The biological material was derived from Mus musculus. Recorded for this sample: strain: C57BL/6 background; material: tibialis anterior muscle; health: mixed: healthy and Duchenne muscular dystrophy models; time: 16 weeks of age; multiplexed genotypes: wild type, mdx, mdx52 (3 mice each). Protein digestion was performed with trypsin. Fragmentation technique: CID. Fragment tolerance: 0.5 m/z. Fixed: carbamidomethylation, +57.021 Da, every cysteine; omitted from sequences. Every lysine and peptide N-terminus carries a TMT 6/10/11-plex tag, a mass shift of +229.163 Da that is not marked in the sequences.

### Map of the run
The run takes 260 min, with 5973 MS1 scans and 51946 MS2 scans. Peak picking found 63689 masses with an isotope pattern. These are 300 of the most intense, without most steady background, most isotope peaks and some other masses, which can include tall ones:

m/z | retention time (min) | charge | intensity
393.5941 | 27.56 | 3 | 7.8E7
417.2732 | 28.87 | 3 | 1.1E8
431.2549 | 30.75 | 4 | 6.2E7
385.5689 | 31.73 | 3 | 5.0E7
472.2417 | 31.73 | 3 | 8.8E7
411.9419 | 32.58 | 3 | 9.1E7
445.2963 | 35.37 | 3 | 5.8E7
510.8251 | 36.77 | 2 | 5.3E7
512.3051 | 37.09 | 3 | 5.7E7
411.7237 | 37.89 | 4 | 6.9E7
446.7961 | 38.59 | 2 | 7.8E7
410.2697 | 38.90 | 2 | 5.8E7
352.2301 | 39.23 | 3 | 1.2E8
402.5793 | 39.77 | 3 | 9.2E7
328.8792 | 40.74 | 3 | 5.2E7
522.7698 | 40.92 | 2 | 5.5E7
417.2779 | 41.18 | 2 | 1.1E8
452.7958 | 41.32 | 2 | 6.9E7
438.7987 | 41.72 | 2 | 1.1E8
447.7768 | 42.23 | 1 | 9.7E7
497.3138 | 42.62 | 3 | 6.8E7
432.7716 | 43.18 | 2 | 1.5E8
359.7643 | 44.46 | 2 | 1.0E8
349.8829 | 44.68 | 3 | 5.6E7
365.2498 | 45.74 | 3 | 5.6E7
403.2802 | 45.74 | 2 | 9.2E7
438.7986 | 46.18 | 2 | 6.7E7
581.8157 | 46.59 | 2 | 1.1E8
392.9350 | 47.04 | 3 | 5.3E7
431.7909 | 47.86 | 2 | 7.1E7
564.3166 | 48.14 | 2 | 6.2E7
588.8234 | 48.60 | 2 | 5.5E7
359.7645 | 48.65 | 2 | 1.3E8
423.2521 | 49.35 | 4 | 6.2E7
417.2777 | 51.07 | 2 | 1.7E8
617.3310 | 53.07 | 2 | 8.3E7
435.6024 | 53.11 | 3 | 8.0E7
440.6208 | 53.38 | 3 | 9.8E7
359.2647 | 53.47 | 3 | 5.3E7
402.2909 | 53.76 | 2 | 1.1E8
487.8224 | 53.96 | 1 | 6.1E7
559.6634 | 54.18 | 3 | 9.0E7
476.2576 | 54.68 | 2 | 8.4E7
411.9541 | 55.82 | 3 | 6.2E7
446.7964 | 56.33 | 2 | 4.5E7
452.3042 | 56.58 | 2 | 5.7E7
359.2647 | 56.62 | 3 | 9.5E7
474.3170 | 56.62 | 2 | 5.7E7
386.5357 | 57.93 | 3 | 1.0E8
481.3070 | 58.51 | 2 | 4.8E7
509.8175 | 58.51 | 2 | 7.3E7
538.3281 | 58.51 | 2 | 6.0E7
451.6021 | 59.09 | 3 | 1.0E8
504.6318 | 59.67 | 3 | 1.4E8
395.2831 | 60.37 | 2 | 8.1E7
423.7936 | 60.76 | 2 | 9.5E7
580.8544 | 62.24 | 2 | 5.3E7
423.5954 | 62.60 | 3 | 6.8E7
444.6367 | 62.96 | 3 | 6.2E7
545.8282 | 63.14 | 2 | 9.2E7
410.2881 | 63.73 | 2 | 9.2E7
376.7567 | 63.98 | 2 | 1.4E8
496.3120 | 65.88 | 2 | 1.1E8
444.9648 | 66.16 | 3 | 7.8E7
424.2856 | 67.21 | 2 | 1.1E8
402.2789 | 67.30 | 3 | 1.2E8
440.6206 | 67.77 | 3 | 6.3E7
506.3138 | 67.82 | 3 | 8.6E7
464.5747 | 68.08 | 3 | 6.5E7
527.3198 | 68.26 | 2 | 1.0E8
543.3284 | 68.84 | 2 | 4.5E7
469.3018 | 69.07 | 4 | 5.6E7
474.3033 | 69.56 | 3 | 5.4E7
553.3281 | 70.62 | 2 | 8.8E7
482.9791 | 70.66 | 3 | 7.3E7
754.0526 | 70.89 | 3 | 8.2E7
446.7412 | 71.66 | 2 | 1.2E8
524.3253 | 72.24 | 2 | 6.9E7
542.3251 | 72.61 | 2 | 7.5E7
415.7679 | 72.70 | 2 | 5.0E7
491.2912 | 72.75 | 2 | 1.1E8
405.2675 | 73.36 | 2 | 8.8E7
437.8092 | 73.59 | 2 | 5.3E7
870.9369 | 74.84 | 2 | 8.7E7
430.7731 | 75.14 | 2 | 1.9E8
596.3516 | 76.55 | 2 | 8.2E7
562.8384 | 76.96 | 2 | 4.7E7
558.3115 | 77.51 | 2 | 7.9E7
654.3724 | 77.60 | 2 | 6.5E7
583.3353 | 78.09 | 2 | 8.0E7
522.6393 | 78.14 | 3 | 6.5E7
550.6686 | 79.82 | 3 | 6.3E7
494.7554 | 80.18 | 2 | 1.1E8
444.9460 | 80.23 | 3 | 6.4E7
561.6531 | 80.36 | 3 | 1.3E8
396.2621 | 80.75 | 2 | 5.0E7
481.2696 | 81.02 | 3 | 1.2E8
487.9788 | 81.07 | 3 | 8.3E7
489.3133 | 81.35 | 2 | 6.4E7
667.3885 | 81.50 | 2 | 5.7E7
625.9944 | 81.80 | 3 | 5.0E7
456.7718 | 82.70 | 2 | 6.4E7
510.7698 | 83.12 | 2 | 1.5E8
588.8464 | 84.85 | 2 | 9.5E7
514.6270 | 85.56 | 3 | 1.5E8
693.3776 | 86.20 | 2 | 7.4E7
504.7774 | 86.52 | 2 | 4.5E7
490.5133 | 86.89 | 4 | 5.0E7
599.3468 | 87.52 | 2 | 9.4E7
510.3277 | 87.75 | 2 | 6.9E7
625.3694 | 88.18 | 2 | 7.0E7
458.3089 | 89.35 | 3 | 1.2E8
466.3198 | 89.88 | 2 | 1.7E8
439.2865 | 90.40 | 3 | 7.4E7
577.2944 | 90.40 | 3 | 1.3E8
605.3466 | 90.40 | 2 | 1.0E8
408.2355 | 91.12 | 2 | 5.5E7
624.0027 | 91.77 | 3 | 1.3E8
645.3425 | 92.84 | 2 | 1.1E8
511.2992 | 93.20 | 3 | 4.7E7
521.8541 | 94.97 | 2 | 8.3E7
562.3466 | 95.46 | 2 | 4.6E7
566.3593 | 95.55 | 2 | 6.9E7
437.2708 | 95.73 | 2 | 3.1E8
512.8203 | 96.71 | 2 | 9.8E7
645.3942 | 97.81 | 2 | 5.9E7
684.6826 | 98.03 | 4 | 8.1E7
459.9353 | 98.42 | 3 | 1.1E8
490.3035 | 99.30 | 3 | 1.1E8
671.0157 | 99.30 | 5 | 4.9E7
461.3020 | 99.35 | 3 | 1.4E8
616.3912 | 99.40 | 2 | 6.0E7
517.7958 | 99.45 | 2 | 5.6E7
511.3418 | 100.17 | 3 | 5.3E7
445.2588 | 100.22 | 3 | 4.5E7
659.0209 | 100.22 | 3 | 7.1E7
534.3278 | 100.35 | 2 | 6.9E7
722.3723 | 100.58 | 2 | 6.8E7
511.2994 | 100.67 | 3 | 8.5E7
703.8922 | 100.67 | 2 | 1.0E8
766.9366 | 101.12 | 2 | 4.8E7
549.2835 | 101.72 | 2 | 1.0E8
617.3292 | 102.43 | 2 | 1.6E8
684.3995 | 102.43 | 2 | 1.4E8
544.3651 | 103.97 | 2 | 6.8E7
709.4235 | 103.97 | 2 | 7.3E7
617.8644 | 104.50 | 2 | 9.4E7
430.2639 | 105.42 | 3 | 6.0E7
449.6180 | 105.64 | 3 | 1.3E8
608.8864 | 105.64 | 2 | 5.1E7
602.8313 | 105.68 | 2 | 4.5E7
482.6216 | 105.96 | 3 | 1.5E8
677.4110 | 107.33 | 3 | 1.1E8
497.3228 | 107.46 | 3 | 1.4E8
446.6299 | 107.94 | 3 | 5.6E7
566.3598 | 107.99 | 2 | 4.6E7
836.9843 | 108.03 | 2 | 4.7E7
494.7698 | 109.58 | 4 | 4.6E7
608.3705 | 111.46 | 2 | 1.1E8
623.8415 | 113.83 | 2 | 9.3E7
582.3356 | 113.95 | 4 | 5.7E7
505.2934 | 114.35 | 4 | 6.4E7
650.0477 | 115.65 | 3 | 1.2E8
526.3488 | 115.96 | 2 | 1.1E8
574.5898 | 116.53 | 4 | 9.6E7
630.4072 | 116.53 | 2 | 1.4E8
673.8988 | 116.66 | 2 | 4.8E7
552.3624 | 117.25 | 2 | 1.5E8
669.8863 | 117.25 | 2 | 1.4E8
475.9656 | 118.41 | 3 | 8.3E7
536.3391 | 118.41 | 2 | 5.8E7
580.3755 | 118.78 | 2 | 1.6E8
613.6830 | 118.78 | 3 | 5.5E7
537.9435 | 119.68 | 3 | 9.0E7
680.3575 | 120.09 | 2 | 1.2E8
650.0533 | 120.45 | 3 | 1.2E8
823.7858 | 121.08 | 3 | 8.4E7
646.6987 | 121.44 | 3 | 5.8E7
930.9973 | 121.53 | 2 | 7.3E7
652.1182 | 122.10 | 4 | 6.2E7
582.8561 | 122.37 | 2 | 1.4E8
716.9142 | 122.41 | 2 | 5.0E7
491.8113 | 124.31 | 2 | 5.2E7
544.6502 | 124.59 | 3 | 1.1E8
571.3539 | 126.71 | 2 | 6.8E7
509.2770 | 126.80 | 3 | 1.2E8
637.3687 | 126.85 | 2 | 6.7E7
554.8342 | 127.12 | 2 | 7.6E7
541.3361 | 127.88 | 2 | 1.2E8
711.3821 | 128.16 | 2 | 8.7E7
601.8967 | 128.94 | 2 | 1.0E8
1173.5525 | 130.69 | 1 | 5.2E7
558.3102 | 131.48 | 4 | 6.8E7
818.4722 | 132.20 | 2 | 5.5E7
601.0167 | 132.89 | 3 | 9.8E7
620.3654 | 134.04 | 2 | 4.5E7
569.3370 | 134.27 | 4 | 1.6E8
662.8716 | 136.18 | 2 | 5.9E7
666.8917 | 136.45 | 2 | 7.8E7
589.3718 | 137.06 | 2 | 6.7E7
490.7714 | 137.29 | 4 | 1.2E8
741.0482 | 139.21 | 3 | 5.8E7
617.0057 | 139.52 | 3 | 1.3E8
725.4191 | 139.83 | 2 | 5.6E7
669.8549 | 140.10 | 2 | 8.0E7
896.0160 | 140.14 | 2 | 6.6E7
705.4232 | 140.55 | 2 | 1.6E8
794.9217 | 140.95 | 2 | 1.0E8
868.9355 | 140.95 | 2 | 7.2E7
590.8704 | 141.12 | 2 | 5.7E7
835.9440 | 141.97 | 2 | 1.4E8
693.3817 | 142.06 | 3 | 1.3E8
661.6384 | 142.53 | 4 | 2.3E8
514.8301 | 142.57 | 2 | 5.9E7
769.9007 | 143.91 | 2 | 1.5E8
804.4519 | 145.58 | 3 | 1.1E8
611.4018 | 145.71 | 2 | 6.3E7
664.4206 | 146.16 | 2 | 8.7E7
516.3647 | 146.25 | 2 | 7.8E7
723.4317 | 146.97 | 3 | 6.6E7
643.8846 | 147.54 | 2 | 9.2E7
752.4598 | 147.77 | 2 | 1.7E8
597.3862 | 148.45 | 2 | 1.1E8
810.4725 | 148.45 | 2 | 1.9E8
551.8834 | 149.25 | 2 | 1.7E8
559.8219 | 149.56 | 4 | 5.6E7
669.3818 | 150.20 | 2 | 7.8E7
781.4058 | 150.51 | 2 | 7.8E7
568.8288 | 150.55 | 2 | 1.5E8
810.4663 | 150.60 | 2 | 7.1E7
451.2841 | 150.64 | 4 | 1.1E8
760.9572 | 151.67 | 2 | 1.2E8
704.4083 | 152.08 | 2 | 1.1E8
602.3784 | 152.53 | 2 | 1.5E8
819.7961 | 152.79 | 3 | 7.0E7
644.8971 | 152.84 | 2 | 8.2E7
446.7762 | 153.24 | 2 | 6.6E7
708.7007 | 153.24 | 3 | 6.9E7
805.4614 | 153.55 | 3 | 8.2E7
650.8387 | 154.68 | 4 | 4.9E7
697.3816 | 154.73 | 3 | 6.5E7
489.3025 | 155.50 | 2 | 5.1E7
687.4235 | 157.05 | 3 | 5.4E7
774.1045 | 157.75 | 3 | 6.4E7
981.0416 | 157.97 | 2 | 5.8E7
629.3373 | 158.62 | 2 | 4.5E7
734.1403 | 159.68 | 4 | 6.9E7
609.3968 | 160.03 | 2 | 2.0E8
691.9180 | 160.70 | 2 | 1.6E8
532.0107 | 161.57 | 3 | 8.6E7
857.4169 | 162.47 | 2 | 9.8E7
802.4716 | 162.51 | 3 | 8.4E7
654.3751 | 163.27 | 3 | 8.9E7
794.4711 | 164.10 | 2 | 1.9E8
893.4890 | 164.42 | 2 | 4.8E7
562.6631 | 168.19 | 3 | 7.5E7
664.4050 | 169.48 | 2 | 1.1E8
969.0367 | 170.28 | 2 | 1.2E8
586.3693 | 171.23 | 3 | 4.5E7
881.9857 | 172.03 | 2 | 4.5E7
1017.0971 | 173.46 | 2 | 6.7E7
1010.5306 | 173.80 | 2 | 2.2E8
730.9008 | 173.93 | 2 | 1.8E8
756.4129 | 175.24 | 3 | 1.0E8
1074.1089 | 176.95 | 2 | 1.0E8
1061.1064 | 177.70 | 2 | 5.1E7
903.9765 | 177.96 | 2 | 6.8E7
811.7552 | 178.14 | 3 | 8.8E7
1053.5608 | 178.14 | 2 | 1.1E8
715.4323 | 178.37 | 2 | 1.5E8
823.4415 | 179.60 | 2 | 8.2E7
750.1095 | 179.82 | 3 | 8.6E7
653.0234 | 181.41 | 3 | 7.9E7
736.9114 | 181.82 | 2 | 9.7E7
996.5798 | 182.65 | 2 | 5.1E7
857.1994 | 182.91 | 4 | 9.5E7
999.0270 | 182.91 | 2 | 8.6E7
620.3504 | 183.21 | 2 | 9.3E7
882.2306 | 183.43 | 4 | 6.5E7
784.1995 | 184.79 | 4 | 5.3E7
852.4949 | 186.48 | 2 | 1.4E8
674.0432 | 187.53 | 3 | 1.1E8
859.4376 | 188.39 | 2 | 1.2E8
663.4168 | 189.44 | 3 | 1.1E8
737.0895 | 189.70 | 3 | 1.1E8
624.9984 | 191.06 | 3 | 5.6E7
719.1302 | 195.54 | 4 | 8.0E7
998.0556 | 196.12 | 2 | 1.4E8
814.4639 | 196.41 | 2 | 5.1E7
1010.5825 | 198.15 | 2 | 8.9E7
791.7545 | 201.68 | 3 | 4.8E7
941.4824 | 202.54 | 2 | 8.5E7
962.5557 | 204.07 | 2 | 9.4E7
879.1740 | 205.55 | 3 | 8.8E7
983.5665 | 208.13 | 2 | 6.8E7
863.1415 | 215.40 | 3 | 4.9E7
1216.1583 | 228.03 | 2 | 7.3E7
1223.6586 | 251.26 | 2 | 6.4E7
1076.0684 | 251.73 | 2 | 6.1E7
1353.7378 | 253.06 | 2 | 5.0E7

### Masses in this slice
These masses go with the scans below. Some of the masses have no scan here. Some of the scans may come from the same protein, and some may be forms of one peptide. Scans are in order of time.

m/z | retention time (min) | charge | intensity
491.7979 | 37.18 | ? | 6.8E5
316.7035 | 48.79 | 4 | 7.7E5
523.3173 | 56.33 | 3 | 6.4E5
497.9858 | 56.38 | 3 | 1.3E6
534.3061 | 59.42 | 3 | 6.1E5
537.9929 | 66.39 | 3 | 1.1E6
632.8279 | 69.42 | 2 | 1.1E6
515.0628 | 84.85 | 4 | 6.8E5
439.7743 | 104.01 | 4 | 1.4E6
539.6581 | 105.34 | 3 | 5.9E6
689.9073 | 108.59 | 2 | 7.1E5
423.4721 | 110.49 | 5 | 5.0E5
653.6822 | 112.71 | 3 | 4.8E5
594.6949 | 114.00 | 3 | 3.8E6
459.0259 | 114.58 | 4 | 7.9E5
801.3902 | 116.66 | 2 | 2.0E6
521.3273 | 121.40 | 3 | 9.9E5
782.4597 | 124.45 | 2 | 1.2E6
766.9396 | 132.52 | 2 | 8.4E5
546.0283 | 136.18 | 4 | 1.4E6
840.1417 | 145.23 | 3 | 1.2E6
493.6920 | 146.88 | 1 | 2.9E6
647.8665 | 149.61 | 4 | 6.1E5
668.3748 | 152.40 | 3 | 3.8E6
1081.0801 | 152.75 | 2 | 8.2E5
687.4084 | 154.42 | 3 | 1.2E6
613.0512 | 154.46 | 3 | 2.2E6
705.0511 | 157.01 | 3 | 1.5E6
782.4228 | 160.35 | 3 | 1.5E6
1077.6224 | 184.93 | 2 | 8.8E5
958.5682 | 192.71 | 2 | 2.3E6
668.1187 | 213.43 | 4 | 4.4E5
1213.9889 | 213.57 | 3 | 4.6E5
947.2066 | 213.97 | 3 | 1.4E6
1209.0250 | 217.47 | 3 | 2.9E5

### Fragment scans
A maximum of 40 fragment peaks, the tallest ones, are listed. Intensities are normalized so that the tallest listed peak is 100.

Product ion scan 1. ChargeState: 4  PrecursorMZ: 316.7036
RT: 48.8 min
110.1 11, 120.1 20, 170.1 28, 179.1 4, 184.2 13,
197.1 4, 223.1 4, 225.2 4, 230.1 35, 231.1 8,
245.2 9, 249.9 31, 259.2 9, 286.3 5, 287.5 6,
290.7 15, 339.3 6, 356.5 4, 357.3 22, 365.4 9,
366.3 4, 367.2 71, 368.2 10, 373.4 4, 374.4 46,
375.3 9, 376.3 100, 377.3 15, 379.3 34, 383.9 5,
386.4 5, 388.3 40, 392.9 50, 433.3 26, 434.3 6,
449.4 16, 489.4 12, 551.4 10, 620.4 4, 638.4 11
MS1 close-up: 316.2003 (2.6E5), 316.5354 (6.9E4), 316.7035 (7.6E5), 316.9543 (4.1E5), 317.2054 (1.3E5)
Sequences that fit: {"HLASHIK": "99%"}
From: Nebulin (Neb, A0A571BF58)
Peak assignments:
ion	m/z
y1	376.3
y2	489.4
y2++	245.2
y4++	357.3
y5++	392.9
y6++	449.4
b1	367.2
b1++	184.2
b3	551.4
b4	638.4
b5++	388.3
b5+++	259.2
y5-H2O++	383.9
b4-H2O	620.4
b5-H2O++	379.3
a1	339.3
immonium H	110.1
b1 isotope	368.2
y1 isotope	377.3

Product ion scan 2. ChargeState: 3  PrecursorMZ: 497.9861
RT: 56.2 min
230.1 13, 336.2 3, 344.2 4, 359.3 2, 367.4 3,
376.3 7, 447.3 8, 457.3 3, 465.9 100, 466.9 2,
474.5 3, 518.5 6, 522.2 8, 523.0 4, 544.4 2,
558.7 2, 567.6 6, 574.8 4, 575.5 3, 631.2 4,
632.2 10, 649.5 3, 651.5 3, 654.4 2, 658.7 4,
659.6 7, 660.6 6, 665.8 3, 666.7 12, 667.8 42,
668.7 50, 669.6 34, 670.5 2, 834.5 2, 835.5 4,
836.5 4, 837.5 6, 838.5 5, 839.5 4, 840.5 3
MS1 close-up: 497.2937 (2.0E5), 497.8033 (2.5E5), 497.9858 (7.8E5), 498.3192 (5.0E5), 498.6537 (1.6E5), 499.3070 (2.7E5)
Sequences that fit: {"NLSSQKK": "99%"}
From: Nebulin (Neb, A0A571BF58)
Peak assignments:
ion	m/z
y1	376.3
y5++	518.5
b1	344.2
b2	457.3
b3	544.4
y1-NH3	359.3
y4-H2O++	465.9

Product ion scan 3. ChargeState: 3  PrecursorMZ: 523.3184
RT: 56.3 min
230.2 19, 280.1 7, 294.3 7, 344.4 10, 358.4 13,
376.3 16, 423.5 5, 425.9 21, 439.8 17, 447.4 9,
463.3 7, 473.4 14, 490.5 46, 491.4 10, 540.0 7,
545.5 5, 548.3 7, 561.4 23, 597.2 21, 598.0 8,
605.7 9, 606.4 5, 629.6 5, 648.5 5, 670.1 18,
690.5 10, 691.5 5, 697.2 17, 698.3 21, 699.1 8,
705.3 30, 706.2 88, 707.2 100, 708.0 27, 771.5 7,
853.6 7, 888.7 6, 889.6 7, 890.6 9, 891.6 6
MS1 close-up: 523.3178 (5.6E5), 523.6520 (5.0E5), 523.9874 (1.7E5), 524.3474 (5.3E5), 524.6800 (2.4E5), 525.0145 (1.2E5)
Sequences that fit: {"KQYEANK": "99%"}
From: Nebulin (Neb, A0A571BF58)
Peak assignments:
ion	m/z
y1	376.3
y2	490.5
y3	561.4
y4	690.5
y5	853.6
b1++	294.3
b3++	439.8
b5++	540.0
b6++	597.2
y2-NH3	473.4
y1-H2O or b2++	358.4
y4 isotope	691.5

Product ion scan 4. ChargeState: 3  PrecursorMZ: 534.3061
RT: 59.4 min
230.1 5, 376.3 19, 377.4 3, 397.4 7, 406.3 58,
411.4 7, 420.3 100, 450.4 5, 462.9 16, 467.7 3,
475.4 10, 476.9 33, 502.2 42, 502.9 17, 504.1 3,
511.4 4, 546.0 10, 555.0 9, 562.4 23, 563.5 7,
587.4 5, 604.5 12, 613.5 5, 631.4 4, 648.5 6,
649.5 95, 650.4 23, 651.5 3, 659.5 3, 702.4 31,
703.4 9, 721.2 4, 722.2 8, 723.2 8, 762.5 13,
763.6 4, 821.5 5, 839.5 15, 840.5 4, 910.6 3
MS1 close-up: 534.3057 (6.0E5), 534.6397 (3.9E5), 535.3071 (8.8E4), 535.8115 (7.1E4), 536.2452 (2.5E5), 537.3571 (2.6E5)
Sequences that fit: {"QTQDHISSVK": "99%"}
From: Nebulin (Neb, A0A571BF58)
Peak assignments:
ion	m/z
y1	376.3
y2	475.4
y3	562.4
y4	649.5
y5	762.5
y6++	450.4
b3	587.4
b4	702.4
b5	839.5
b5++	420.3
b6++	476.9
y4-H2O	631.4
b5-H2O	821.5
b5-H2O++	411.4
b7-H2O++	511.4
b8-H2O++	555.0
b9-H2O++	604.5
y1 isotope	377.4
y3 isotope	563.5
y4 isotope	650.4
b4 isotope	703.4
y5 isotope	763.6
b5 isotope	840.5

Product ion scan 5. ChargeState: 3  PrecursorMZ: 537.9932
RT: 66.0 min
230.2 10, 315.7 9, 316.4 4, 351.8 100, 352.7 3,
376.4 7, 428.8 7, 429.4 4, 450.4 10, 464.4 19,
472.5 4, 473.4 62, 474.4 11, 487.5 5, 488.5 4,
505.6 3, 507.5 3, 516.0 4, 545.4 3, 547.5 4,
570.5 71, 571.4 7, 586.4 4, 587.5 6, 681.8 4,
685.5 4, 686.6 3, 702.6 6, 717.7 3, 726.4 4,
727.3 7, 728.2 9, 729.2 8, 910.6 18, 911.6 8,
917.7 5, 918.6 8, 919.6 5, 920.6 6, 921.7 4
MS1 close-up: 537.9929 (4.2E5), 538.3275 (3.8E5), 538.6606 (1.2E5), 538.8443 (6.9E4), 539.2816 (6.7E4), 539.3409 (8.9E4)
Sequences that fit: {"KDPGAPDPK": "99%"}
From: Myosin light chain kinase 2, skeletal/cardiac muscle (Mylk2, Q8VCR8)
Peak assignments:
ion	m/z
y1	376.4
y2	473.4
y4	685.5
y7	910.6
b1	587.5
b2	702.6
b2++	351.8
b5++	464.4
b7++	570.5
y2 isotope	474.4
y7 isotope	911.6

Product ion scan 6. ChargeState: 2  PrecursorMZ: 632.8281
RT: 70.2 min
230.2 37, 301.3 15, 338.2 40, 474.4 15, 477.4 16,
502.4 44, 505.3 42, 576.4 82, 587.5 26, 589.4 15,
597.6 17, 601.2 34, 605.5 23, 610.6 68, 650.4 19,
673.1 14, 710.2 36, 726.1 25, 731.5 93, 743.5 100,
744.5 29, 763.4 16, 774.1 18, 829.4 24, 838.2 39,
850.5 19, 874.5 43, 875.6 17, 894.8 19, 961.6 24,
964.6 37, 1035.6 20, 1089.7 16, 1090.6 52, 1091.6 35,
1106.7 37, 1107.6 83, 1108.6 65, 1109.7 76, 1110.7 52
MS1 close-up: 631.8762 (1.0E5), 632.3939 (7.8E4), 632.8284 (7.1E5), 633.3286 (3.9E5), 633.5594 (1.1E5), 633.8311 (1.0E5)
Sequences that fit: {"ANSLQMSER": "99%"}
From: Nebulin (Neb, A0A571BF58)
Peak assignments:
ion	m/z
y5	650.4
y6	763.4
y7	850.5
y8	964.6
b1	301.3
b3	502.4
b5	743.5
b6	874.5
b7	961.6
b8	1090.6
b4-H2O	597.6
a3	474.4
b5 isotope	744.5
b6 isotope	875.6
b8 isotope	1091.6

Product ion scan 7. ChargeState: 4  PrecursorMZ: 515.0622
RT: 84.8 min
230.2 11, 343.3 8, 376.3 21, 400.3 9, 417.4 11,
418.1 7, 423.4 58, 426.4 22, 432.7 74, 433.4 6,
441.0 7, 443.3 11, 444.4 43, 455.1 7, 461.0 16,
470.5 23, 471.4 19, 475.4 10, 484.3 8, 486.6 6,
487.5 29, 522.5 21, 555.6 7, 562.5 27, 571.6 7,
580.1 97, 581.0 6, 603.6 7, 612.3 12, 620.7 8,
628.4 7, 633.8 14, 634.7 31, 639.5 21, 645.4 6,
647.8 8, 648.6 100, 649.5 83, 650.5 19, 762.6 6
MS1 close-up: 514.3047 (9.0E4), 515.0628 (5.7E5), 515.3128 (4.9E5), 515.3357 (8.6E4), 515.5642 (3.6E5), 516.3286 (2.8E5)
Against scan 4, the neutral mass is about 456.32 Da heavier. Recurring here: scan 4's y1, y2, y3 and y5. Moved by the same mass, divided by the ion's charge: that scan's b5++ to 648.6 (b7++ here).
Sequences that fit: {"VKQTQDHISSVK": "99%"}
From: Nebulin (Neb, A0A571BF58)
Peak assignments:
ion	m/z
y1	376.3
y2	475.4
y3	562.5
y5	762.6
b5++	522.5
b6++	580.1
b7++	648.6
b7+++	432.7
b8+++	470.5
b7-H2O++	639.5

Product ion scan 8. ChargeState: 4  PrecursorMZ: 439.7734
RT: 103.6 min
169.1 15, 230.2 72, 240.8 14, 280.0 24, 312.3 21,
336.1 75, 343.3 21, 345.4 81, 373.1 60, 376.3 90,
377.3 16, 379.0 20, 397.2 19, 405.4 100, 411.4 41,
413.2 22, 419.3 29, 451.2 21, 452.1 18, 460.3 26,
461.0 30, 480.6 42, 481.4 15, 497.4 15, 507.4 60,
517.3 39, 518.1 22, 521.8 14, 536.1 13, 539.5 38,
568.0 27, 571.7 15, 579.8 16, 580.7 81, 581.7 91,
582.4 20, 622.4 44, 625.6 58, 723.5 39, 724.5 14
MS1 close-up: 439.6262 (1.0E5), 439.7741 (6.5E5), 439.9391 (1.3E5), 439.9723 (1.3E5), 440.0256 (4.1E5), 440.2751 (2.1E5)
Sequences that fit: {"LHKPVTDMK": "99%"}
From: Nebulin (Neb, A0A571BF58)
Peak assignments:
ion	m/z
y1	376.3
y2	507.4
y3	622.4
y4	723.5
y6++	460.3
b1	343.3
b2++	240.8
b3++	419.3
b5++	517.3
b5+++	345.4
b6++	568.0
b7++	625.6
y1 isotope	377.3
y4 isotope	724.5

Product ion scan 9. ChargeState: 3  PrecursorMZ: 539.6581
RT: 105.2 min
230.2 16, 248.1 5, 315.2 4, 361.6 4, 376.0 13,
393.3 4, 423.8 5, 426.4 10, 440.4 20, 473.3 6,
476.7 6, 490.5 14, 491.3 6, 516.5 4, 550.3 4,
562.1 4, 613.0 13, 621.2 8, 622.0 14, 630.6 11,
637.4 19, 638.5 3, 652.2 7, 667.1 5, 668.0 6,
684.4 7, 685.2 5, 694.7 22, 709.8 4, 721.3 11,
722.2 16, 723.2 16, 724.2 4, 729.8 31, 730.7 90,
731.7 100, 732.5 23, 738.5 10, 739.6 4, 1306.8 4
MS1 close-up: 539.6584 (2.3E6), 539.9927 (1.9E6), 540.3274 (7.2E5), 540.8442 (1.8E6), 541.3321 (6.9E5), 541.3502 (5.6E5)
Sequences that fit: {"YKETFNK": "99%"}
From: Nebulin (Neb, A0A571BF58)
Peak assignments:
ion	m/z
y3	637.4
y4	738.5
b1	393.3
b3++	440.4
b6++	621.2
y2-NH3	473.3
b2++ or y1	376.0
y2 or b4++	490.5
y3 isotope	638.5
y4 isotope	739.6

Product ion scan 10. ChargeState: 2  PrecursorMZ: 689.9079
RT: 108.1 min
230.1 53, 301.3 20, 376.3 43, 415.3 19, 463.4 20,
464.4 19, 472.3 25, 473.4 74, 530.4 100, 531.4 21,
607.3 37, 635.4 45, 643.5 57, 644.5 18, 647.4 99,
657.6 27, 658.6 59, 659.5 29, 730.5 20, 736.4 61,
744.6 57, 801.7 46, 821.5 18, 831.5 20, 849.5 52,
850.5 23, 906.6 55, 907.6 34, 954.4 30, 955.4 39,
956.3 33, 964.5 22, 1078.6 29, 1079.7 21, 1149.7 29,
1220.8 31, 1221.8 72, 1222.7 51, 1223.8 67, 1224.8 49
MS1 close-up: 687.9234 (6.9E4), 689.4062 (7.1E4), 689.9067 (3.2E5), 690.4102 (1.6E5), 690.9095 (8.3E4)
Sequences that fit: {"ANGYTLGPK": "99%"}
From: Nebulin (Neb, A0A571BF58)
Peak assignments:
ion	m/z
y1	376.3
y2	473.4
y3	530.4
y4	643.5
y5	744.6
y6	907.6
y7	964.5
y8	1078.6
b1	301.3
b2	415.3
b3	472.3
b4	635.4
b5	736.4
b6	849.5
b7	906.6
b6-H2O	831.5
a6	821.5
y3 isotope	531.4
y4 isotope	644.5
b6 isotope	850.5
y8 isotope	1079.7

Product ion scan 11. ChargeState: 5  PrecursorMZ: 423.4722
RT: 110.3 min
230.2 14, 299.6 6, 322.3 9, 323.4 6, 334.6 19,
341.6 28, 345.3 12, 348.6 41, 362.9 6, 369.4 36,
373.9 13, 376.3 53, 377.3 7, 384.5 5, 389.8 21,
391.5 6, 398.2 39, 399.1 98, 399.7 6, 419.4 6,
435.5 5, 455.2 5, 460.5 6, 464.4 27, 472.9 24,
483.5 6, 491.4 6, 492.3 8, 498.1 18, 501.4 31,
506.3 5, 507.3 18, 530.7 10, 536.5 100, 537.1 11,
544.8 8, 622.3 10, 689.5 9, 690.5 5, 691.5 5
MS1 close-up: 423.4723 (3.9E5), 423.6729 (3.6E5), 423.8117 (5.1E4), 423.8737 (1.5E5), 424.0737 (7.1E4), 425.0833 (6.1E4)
Compared with scan 8, this peptide measures about 357.26 Da heavier. The peaks in common include that scan's y1, y2, y3 and y6++. Moved by the same mass, divided by the ion's charge: that scan's b2++ to 419.4 (b3++ here).
Sequences that fit: {"KLHKPVTDMK": "90%"}
From: Nebulin (Neb, A0A571BF58)
Peak assignments:
ion	m/z
y1	376.3
y2	507.3
y3	622.3
y6++	460.5
b3++	419.4
b8+++	536.5
y1 isotope	377.3

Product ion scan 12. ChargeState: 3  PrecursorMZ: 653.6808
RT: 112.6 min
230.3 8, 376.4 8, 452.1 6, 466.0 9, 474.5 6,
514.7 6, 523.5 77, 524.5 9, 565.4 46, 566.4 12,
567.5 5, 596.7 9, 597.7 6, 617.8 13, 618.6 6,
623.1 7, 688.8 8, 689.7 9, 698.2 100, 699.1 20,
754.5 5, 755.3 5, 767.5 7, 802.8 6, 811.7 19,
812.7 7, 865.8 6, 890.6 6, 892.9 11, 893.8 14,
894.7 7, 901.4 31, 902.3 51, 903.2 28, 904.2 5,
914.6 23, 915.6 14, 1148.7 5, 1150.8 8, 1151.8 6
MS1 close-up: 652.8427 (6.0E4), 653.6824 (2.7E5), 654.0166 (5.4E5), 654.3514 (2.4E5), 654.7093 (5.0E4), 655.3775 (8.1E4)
Sequences that fit: {"KNTQDFSDINYR": "99%"}
From: Nebulin (Neb, A0A571BF58)
Peak assignments:
ion	m/z
y3	452.1
y4	565.4
y6	767.5
y7	914.6
b4++	466.0
b5++	523.5
b6++	596.7
b8++	698.2
b9++	754.5
b10++	811.7
b11++	892.9
b8-H2O++	688.8
y4 isotope	566.4
y7 isotope	915.6

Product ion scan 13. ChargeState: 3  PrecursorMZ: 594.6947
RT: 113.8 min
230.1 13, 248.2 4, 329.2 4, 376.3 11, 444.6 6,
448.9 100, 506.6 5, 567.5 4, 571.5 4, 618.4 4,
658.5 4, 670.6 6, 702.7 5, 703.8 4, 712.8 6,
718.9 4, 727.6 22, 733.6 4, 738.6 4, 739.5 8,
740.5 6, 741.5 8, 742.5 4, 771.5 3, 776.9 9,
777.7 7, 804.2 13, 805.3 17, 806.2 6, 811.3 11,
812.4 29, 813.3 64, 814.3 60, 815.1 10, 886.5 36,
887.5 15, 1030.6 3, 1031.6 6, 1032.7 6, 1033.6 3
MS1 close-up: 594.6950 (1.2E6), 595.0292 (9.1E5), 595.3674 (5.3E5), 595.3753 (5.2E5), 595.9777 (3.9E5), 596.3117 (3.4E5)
Sequences that fit: {"VNTNLDYKK": "99%"}
From: Nebulin (Neb, A0A571BF58)
Peak assignments:
ion	m/z
y1	376.3
y2	733.6
y3++	448.9
y4++	506.6
y7++	670.6
y8++	727.6
b1	329.2
b4	658.5
b5	771.5
b6	886.5
b7-H2O	1031.6
b6 isotope	887.5

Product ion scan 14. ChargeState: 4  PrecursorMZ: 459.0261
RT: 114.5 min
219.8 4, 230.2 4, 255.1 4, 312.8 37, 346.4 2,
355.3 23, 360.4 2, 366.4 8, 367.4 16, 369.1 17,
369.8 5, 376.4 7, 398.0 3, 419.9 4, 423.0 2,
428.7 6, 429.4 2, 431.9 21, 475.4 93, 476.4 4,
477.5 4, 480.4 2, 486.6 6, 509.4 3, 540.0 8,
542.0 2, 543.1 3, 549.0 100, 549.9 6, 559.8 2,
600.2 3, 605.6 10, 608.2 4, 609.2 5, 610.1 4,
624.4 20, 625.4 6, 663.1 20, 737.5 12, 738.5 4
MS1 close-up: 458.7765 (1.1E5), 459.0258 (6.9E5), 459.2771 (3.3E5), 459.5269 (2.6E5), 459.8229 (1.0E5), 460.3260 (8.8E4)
Sequences that fit: {"HAADIFSEKK": "99%"}
From: Nebulin (Neb, A0A571BF58)
Peak assignments:
ion	m/z
y1	376.4
y3++	431.9
y4++	475.4
y5++	549.0
y5+++	366.4
y6++	605.6
y7++	663.1
b1	367.4
b3	509.4
b4	624.4
b4++	312.8
b5	737.5
b5++	369.1
y5-H2O++	540.0
b4 isotope	625.4
b5 isotope	738.5

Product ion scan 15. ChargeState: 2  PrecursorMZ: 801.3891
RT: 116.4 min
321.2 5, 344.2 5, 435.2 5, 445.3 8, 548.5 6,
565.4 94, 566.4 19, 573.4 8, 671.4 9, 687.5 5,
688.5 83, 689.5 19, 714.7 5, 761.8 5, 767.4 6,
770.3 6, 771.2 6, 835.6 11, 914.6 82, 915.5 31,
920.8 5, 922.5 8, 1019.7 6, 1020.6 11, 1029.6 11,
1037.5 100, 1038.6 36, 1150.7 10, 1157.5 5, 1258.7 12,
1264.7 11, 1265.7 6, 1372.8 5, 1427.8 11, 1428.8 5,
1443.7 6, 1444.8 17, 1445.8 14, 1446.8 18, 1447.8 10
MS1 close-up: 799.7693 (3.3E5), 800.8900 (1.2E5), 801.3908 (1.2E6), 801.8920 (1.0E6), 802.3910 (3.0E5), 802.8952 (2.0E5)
Compared with scan 12, this peptide measures about 357.26 Da lighter. Shared peaks include that scan's y4, y6 and y7.
Sequences that fit: {"NTQDFSDINYR": "99%"}
From: Nebulin (Neb, A0A571BF58)
Peak assignments:
ion	m/z
y4	565.4
y6	767.4
y7	914.6
y8	1029.6
y9	1157.5
y10	1258.7
b1	344.2
b2	445.3
b3	573.4
b4	688.5
b5	835.6
b6	922.5
b7	1037.5
b8	1150.7
b9	1264.7
b10	1427.8
y2-NH3	321.2
y3-NH3	435.2
y4-NH3	548.5
b4-NH3	671.4
b7-H2O	1019.7
b7-NH3	1020.6
y4 isotope	566.4
b4 isotope	689.5
y7 isotope	915.5
b7 isotope	1038.6
b9 isotope	1265.7
b10 isotope	1428.8

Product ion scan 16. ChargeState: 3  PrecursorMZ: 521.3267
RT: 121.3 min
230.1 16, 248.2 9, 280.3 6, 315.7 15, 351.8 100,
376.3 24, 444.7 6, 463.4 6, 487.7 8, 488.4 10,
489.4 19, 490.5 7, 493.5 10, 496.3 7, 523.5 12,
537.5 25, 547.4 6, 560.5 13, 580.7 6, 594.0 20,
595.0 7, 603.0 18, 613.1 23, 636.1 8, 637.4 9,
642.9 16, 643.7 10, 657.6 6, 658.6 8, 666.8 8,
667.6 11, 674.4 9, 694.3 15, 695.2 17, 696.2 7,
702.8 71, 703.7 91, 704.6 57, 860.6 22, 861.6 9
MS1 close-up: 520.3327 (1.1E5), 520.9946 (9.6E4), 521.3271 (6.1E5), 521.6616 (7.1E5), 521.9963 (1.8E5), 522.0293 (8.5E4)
Sequences that fit: {"KDWNAIK": "99%"}
From: Nebulin (Neb, A0A571BF58)
Peak assignments:
ion	m/z
y1	376.3
y2	489.4
y3	560.5
y4	674.4
y6++	488.4
b2++	351.8
b3++	444.7
b5++	537.5
b6++	594.0
y5 or a3	860.6
y2 isotope	490.5

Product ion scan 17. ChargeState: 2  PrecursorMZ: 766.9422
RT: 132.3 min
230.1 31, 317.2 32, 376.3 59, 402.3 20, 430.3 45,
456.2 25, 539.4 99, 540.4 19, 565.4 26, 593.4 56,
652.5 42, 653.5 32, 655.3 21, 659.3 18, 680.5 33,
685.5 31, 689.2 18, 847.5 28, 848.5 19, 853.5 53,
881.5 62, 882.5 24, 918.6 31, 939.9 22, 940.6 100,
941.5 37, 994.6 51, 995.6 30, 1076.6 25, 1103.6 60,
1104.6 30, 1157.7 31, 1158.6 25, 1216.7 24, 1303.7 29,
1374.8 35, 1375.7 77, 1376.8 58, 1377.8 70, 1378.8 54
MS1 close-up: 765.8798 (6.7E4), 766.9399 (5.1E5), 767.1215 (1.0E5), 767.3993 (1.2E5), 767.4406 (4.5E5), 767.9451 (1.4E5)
Sequences that fit: {"SLYSSNIYK": "99%"}
From: Nebulin (Neb, A0A571BF58)
Peak assignments:
ion	m/z
y1	376.3
y2	539.4
y3	652.5
y5	853.5
y6	940.6
y7	1103.6
y8	1216.7
b1	317.2
b2	430.3
b3	593.4
b4	680.5
b6	881.5
b7	994.6
b8	1157.7
a2	402.3
a3	565.4
y2 isotope	540.4
b6 isotope	882.5
y6 isotope	941.5
b7 isotope	995.6
y7 isotope	1104.6
b8 isotope	1158.6

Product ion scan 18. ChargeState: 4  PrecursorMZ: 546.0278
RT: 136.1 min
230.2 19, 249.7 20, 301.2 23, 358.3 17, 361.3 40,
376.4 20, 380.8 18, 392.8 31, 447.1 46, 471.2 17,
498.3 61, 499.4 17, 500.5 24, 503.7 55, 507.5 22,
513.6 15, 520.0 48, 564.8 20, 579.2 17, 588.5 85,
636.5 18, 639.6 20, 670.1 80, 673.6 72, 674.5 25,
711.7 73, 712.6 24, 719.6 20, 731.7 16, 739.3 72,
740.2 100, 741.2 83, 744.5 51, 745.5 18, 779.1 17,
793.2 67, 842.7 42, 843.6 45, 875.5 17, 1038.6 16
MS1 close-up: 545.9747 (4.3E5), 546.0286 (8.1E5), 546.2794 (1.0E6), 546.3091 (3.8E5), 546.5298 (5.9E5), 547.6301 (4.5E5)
Sequences that fit: {"QLSDAVYHYDYVHSVR": "99%"}
From: Nebulin (Neb, A0A571BF58)
Peak assignments:
ion	m/z
y3	361.3
y4	498.3
y4++	249.7
y6++	380.8
y7	875.5
y8	1038.6
y8++	520.0
y9++	588.5
y9+++	392.8
y10++	670.1
y10+++	447.1
y11++	719.6
y12+++	503.7
b1	358.3
b2	471.2
b4	673.6
b5	744.5
b6	843.6
b10++	711.7
b11++	793.2
b12++	842.7
y4 isotope	499.4
b4 isotope	674.5
b5 isotope	745.5

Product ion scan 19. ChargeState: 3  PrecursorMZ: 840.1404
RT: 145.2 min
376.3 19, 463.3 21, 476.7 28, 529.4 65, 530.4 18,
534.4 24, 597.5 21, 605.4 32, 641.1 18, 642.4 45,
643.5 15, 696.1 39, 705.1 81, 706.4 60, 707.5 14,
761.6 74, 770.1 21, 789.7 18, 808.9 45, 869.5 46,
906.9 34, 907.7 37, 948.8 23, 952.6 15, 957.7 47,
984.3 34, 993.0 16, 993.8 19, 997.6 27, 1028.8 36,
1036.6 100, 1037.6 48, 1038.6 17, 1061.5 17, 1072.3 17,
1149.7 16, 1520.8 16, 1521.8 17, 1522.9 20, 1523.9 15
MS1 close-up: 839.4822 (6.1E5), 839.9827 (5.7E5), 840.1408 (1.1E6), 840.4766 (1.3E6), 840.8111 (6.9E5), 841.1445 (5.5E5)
Sequences that fit: {"KSYDLQSQLQYTAASK": "99%"}
From: Nebulin (Neb, A0A571BF58)
Peak assignments:
ion	m/z
y1	376.3
y2	463.3
y3	534.4
y4	605.4
y5	706.4
y6	869.5
y7	997.6
b4	952.6
b4++	476.7
b6++	597.5
b7++	641.1
b8++	705.1
b9	1521.8
b9++	761.6
b11++	906.9
b12++	957.7
b13++	993.0
b14++	1028.8
b15++	1072.3
b8-H2O++	696.1
b12-H2O++	948.8
b13-H2O++	984.3
y5 isotope	707.5
b9 isotope	1522.9

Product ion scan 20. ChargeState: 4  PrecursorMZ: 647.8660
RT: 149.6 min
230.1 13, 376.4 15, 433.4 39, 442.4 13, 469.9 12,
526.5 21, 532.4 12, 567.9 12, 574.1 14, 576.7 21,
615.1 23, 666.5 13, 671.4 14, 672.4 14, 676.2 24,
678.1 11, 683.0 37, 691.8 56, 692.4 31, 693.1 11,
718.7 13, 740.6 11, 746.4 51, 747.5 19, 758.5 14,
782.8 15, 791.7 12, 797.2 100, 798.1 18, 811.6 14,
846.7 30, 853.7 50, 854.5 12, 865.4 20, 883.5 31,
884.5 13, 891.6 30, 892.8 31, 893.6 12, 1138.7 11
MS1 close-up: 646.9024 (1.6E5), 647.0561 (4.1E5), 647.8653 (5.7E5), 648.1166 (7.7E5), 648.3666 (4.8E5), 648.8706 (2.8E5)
Sequences that fit: {"SKYTLTETPLLHTAQEAAR": "99%"}
From: Nebulin (Neb, A0A571BF58)
Peak assignments:
ion	m/z
y5	574.1
y7	746.4
y8	883.5
y8++	442.4
b4++	469.9
b5++	526.5
b8++	691.8
b9++	740.6
b10++	797.2
b11++	853.7
b12+++	615.1
y8-H2O	865.4
y18+++ or b16+++	758.5
y7 isotope	747.5
y8 isotope	884.5

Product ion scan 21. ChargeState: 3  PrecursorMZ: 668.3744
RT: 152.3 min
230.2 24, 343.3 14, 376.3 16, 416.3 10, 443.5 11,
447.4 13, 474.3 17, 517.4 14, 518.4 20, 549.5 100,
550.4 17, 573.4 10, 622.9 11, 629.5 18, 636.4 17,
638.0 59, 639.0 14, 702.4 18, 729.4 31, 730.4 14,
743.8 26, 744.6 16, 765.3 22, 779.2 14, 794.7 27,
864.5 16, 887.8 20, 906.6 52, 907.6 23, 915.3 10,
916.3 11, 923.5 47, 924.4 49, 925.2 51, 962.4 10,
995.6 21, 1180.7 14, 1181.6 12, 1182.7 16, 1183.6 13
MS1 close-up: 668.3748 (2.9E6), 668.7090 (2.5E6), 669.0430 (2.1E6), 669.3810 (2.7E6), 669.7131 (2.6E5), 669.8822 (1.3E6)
Sequences that fit: {"WTPDRPDFIQAAK": "99%"}
From: Nebulin (Neb, A0A571BF58)
Peak assignments:
ion	m/z
y1	376.3
y2	447.4
y3	518.4
y6	906.6
y9++	638.0
y12++	794.7
b1	416.3
b2	517.4
b4	729.4
b5++	443.5
b7++	549.5
b8++	622.9
b11++	779.2
b10++ or y11++	743.8
b4 isotope	730.4
y6 isotope	907.6

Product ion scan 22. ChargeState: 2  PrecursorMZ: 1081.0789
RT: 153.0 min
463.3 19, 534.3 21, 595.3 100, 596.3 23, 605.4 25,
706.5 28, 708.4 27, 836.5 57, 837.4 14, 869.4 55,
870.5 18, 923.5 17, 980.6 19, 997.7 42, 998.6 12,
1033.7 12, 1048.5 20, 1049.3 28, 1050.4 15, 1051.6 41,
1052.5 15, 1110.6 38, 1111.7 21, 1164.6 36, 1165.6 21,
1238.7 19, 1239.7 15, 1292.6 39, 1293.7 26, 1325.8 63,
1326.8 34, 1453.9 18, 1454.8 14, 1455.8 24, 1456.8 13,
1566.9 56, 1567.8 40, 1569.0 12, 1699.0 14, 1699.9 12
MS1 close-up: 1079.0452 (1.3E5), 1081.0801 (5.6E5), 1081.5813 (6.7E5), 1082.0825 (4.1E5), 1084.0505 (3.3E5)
Against scan 19, the neutral mass is about 357.26 Da lighter. Recurring here: scan 19's y2, y3, y4, y5, y6 and y7. Shifted by that mass: scan 19's b4 to 595.3 (b3 here), b9 to 1164.6 (b8 here).
Sequences that fit: {"SYDLQSQLQYTAASK": "99%"}
From: Nebulin (Neb, A0A571BF58)
Peak assignments:
ion	m/z
y2	463.3
y3	534.3
y4	605.4
y5	706.5
y6	869.4
y7	997.7
y8	1110.6
y9	1238.7
y10	1325.8
y11	1453.9
y12	1566.9
b3	595.3
b4	708.4
b5	836.5
b6	923.5
b7	1051.6
b8	1164.6
b9	1292.6
b10	1455.8
b13	1699.0
y7-NH3	980.6
b7-H2O	1033.7
b3 isotope	596.3
b5 isotope	837.4
y6 isotope	870.5
y7 isotope	998.6
b7 isotope	1052.5
y8 isotope	1111.7
b8 isotope	1165.6
y9 isotope	1239.7
b9 isotope	1293.7
y10 isotope	1326.8
y11 isotope	1454.8
b10 isotope	1456.8
y12 isotope	1567.8
b13 isotope	1699.9

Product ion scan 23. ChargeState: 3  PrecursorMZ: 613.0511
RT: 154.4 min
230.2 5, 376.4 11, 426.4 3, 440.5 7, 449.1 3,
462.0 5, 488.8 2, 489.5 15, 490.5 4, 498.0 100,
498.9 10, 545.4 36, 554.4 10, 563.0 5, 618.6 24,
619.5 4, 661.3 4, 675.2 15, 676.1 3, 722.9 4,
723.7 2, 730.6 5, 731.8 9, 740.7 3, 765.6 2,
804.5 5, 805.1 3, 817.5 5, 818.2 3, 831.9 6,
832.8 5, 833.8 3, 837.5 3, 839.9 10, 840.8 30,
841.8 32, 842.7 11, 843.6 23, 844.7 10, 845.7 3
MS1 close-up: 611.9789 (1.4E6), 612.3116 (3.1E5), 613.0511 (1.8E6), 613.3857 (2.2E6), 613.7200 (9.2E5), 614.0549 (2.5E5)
Sequences that fit: {"YKEDLQILK": "99%"}
From: Nebulin (Neb, A0A571BF58)
Peak assignments:
ion	m/z
y1	376.4
y2	489.5
y4	730.6
y5	843.6
b3++	440.5
b4++	498.0
b5++	554.4
b6++	618.6
b7++	675.2
b8++	731.8
b5-H2O++	545.4
y2 isotope	490.5
y5 isotope	844.7

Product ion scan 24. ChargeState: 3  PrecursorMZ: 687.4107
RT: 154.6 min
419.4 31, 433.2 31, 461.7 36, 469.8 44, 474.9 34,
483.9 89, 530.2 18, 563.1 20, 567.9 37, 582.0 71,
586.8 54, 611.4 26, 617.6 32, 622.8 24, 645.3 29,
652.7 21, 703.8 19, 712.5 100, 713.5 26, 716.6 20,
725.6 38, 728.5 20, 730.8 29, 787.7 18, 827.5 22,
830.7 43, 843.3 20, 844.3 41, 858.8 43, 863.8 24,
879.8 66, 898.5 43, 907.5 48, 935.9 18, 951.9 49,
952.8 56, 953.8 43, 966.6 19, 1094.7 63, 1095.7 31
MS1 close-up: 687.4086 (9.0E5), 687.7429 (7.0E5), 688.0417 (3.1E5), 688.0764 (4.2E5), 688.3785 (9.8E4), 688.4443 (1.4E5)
Sequences that fit: {"DKYTPVADTPILIR": "99%"}
From: Nebulin (Neb, A0A571BF58)
Peak assignments:
ion	m/z
y5	611.4
y6	712.5
y7	827.5
y8	898.5
y10	1094.7
y13++	858.8
b4	966.6
b4++	483.9
b6++	582.0
b7++	617.6
b9++	725.6
b11++	830.7
b9-H2O++	716.6
y6 isotope	713.5
y10 isotope	1095.7

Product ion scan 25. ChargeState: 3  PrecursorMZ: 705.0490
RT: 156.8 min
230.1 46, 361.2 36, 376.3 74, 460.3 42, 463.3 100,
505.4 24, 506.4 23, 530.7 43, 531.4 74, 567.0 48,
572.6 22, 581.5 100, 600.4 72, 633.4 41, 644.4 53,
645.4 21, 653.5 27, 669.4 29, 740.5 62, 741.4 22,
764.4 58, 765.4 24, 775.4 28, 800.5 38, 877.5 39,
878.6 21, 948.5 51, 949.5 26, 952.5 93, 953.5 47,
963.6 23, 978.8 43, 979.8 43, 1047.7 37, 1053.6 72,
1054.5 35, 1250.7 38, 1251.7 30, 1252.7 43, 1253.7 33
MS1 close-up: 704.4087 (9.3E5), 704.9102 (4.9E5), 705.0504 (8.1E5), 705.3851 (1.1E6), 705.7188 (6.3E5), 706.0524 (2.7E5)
Sequences that fit: {"YIFSPDTPYISHSK": "99%"}
From: Nebulin (Neb, A0A571BF58)
Peak assignments:
ion	m/z
y1	376.3
y2	463.3
y3	600.4
y5	800.5
y6	963.6
y7++	530.7
y8++	581.5
b3	653.5
b4	740.5
b6	952.5
b7	1053.6
y4-H2O	669.4
y8-H2O++	572.6
b8-H2O++	567.0
b4 isotope	741.4
b6 isotope	953.5
b7 isotope	1054.5

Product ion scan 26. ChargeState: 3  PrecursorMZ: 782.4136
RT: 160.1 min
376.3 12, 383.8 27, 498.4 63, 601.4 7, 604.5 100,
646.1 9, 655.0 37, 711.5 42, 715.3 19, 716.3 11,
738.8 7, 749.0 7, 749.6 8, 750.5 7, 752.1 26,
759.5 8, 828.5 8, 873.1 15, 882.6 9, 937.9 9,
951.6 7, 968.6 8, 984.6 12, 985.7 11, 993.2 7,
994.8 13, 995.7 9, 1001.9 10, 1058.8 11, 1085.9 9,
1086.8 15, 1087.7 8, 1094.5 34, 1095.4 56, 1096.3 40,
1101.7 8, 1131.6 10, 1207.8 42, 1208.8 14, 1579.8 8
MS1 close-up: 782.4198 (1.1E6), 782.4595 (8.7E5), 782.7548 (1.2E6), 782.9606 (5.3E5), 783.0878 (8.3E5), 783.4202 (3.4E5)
Sequences that fit: {"NQENISSVLYSDSFRK": "90%"}
From: Nebulin (Neb, A0A571BF58)
Peak assignments:
ion	m/z
y1	376.3
y4++	383.8
y6	968.6
y7	1131.6
y11++	759.5
y13++	873.1
y14++	937.9
y15++	1001.9
b3	601.4
b4	715.3
b5	828.5
b8	1101.7
b12	1579.8
y4-NH3	749.6
y6-NH3	951.6
b7-H2O	984.6
b4 isotope	716.3

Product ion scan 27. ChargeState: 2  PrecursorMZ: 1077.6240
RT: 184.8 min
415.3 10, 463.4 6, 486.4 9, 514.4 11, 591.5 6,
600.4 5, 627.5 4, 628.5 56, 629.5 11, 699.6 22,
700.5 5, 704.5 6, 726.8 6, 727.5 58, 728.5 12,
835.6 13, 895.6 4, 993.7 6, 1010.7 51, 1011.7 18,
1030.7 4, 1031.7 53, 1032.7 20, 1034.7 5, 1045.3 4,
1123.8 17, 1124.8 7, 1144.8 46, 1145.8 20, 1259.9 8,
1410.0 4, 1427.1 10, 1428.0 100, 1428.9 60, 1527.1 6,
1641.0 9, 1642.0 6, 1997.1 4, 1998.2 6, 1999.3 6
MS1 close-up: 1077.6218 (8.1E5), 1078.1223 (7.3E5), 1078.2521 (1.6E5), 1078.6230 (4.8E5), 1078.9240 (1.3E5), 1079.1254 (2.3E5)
Sequences that fit: {"ANVNVPADIPVMLQSK": "99%"}
From: Nebulin (Neb, A0A571BF58)
Peak assignments:
ion	m/z
y2	463.4
y3	591.5
y4	704.5
y5	835.6
y7	1031.7
y8	1144.8
y9	1259.9
y11	1428.0
y12	1527.1
y13	1641.0
b2	415.3
b3	514.4
b4	628.5
b5	727.5
b7	895.6
b8	1010.7
b9	1123.8
y11-H2O	1410.0
b8-NH3	993.7
a3	486.4
a4	600.4
a5	699.6
b4 isotope	629.5
b5 isotope	728.5
b8 isotope	1011.7
y7 isotope	1032.7
b9 isotope	1124.8
y8 isotope	1145.8
y11 isotope	1428.9
y13 isotope	1642.0

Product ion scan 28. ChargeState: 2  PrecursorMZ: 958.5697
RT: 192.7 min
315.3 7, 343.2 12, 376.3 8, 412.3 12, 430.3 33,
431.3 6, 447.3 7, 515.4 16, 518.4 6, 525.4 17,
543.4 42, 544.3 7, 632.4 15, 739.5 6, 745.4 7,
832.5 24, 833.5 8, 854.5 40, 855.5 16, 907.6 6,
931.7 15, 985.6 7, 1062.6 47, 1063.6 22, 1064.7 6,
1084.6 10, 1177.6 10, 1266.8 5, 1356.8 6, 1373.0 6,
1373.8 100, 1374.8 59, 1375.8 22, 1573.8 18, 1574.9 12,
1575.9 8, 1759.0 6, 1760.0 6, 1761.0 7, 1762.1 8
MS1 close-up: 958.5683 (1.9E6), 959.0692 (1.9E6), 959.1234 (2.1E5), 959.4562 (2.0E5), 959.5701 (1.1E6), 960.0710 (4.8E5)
Sequences that fit: {"ISIPVDMVSINAAK": "99%"}
From: Nebulin (Neb, A0A571BF58)
Peak assignments:
ion	m/z
y1	376.3
y2	447.3
y3	518.4
y4	632.4
y5	745.4
y6	832.5
y7	931.7
y8	1062.6
y9	1177.6
y11	1373.8
y13	1573.8
b1	343.2
b2	430.3
b3	543.4
b5	739.5
b6	854.5
b7	985.6
b8	1084.6
y11-NH3	1356.8
b2-H2O	412.3
b3-H2O	525.4
b10-H2O	1266.8
a1	315.3
a3	515.4
b2 isotope	431.3
b3 isotope	544.3
y6 isotope	833.5
b6 isotope	855.5
y8 isotope	1063.6
y11 isotope	1374.8
y13 isotope	1574.9

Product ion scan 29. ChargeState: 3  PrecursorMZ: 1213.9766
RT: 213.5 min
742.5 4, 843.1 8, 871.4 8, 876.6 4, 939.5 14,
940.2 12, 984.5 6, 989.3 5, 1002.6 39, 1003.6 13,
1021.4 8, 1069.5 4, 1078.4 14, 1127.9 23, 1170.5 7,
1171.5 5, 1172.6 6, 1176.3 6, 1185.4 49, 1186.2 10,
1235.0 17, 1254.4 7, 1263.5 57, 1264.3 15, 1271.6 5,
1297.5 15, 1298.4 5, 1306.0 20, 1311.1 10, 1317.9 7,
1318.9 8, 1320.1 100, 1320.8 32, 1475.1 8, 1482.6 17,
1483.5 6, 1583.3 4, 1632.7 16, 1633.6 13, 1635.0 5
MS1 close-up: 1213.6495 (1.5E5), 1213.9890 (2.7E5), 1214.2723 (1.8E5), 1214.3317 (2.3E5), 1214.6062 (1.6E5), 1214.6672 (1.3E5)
Sequences that fit: {"ENLQNYNLVTDTPVYVTALQ(+0.98)SGINASEVK": "20%", "ENLQNYN(+0.98)LVTDTPVYVTALQSGINASEVK": "10%", "ENLQN(+0.98)YNLVTDTPVYVTALQSGINASEVK": "10%", "EN(+0.98)LQNYNLVTDTPVYVTALQSGINASEVK": "10%"}
The doubt is over which residue is modified.
From: Nebulin (Neb, A0A571BF58), if the peptide is right
Peak assignments for the first candidate:
ion	m/z
y6	876.6
b12	1635.0
b20++	1254.4
b21++	1297.5
b25++	1475.1
b27++	1583.3

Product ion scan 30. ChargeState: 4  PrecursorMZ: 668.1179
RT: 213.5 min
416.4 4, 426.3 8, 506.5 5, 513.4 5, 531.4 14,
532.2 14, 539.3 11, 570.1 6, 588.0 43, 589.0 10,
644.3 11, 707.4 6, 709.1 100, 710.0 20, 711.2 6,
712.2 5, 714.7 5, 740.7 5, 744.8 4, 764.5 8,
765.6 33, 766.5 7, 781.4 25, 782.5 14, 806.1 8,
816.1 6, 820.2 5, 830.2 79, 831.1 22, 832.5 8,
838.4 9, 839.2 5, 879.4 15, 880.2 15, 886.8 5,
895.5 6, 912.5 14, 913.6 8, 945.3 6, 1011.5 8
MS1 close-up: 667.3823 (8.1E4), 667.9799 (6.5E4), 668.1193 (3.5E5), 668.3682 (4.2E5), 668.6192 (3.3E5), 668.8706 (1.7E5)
Sequences that fit: {"DKEMVLLEIEVMNQLNHR": "99%"}
From: Myosin light chain kinase 2, skeletal/cardiac muscle (Mylk2, Q8VCR8)
Peak assignments:
ion	m/z
y3	426.3
y4	539.3
y6	781.4
y7	912.5
y8	1011.5
y8++	506.5
b3++	416.4
b5++	531.4
b6++	588.0
b7++	644.3
b8++	709.1
b9++	765.6
b10++	830.2
b11++	879.4
b12++	945.3
b17+++	832.5
y7-NH3	895.5
y6 isotope	782.5
y7 isotope	913.6

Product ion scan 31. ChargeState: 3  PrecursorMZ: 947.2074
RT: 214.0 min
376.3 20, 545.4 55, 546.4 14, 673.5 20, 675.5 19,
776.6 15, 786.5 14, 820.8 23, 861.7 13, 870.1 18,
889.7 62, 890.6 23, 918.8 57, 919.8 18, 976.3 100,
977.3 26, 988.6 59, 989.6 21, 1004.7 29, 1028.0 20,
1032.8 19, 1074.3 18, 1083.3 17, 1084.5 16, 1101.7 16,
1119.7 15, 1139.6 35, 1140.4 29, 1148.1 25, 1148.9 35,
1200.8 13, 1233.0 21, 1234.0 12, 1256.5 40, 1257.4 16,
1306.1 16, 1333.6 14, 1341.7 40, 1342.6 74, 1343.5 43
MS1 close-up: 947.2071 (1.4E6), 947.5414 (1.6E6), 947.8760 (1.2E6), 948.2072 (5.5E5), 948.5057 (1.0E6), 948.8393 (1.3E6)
Sequences that fit: {"VTDQISDIVYKDDLTWLK": "99%"}
From: Nebulin (Neb, A0A571BF58)
Peak assignments:
ion	m/z
y1	376.3
y3	675.5
y4	776.6
y5	889.7
y6	1004.7
y7	1119.7
y9++	820.8
y10++	870.1
y13++	1028.0
y15++	1148.1
y17++	1256.5
b3	545.4
b4	673.5
b5	786.5
b7	988.6
b8	1101.7
b9	1200.8
b12++	918.8
b13++	976.3
b14++	1032.8
b15++	1083.3
b17++	1233.0
b15-H2O++	1074.3
b3 isotope	546.4
y5 isotope	890.6
b7 isotope	989.6

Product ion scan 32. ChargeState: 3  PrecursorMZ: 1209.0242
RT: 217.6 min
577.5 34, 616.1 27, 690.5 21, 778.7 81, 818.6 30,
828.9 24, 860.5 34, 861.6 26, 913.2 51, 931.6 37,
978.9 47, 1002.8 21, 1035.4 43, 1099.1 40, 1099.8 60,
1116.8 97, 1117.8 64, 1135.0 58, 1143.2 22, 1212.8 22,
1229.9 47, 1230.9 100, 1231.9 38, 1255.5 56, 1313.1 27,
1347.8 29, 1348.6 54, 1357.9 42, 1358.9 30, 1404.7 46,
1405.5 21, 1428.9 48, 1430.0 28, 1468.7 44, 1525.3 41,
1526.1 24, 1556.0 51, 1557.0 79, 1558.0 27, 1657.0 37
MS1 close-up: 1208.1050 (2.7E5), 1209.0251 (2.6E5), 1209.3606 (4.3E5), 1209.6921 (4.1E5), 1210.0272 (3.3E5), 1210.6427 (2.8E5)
Sequences that fit: {"DKTNISLPLDTPAMLQAQINALQISNK": "99%"}
From: Nebulin (Neb, A0A571BF58)
Peak assignments:
ion	m/z
y3	577.5
y4	690.5
y5	818.6
y6	931.6
y7	1002.8
y8	1116.8
y9	1229.9
y10	1357.9
y11	1428.9
y12	1557.0
b7	1230.9
b7++	616.1
b10	1556.0
b10++	778.7
b11	1657.0
b11++	828.9
b13++	913.2
b14++	978.9
b15++	1035.4
b16++	1099.1
b17++	1135.0
b19++	1255.5
b21++	1347.8
b22++	1404.7
b23++	1468.7
b24++	1525.3
b7-H2O or y9-NH3	1212.8
b7 isotope	1231.9
y10 isotope	1358.9
y11 isotope	1430.0
y12 isotope	1558.0

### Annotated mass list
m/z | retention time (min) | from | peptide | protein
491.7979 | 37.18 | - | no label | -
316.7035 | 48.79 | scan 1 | HLASHIK | Neb
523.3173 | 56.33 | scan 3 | KQYEANK | Neb
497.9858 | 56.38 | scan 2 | NLSSQKK | Neb
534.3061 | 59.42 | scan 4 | QTQDHISSVK | Neb
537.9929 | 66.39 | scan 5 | KDPGAPDPK | Mylk2
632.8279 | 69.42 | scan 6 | ANSLQMSER | Neb
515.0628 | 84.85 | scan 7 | VKQTQDHISSVK | Neb
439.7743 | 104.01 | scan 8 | LHKPVTDMK | Neb
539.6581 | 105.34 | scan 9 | YKETFNK | Neb
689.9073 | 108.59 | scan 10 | ANGYTLGPK | Neb
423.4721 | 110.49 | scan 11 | KLHKPVTDMK | Neb
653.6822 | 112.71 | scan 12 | KNTQDFSDINYR | Neb
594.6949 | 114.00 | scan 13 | VNTNLDYKK | Neb
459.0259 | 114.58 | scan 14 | HAADIFSEKK | Neb
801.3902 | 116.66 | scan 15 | NTQDFSDINYR | Neb
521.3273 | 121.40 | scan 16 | KDWNAIK | Neb
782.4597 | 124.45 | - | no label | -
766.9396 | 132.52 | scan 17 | SLYSSNIYK | Neb
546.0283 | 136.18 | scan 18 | QLSDAVYHYDYVHSVR | Neb
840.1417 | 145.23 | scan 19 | KSYDLQSQLQYTAASK | Neb
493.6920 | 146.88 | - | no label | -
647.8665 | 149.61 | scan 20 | SKYTLTETPLLHTAQEAAR | Neb
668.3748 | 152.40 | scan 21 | WTPDRPDFIQAAK | Neb
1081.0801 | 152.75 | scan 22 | SYDLQSQLQYTAASK | Neb
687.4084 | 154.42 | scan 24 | DKYTPVADTPILIR | Neb
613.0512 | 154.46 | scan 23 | YKEDLQILK | Neb
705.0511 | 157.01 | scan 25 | YIFSPDTPYISHSK | Neb
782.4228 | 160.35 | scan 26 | NQENISSVLYSDSFRK | Neb
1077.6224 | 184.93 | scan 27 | ANVNVPADIPVMLQSK | Neb
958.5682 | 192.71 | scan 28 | ISIPVDMVSINAAK | Neb
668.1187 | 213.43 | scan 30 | DKEMVLLEIEVMNQLNHR | Mylk2
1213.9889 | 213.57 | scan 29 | ENLQNYNLVTDTPVYVTALQ(+0.98)SGINASEVK (only a guess) | Neb, if the peptide is right
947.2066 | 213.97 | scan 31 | VTDQISDIVYKDDLTWLK | Neb
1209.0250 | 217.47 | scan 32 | DKTNISLPLDTPAMLQAQINALQISNK | Neb

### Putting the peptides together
- Scans 1, 2, 3, 4, 6, 7, 8, 9, 10, 11, 12, 13, 14, 15, 16, 17, 18, 19, 20, 21, 22, 23, 24, 25, 26, 27, 28, 31 and 32: 29 peptides of Nebulin (Neb, A0A571BF58). These scans cover residues 4166-4174, 4183-4209, 4428-4443, 4539-4552, 4861-4870, 4906-4931, 5148-5154, 5159-5172, 5348-5363, 5421-5429, 5457-5463, 5559-5576, 5632-5647, 5718-5726, 5815-5823, 5964-5977, 6300-6314, 6319-6331, 6597-6606, 6836-6842, 6932-6943, 7245-7260 and 7315-7326 of its 7523 residues. Scan 29 may belong here too.
- Scans 5 and 30: 2 peptides of Myosin light chain kinase 2, skeletal/cardiac muscle (Mylk2, Q8VCR8). These scans cover residues 52-60 and 340-357 of its 613 residues.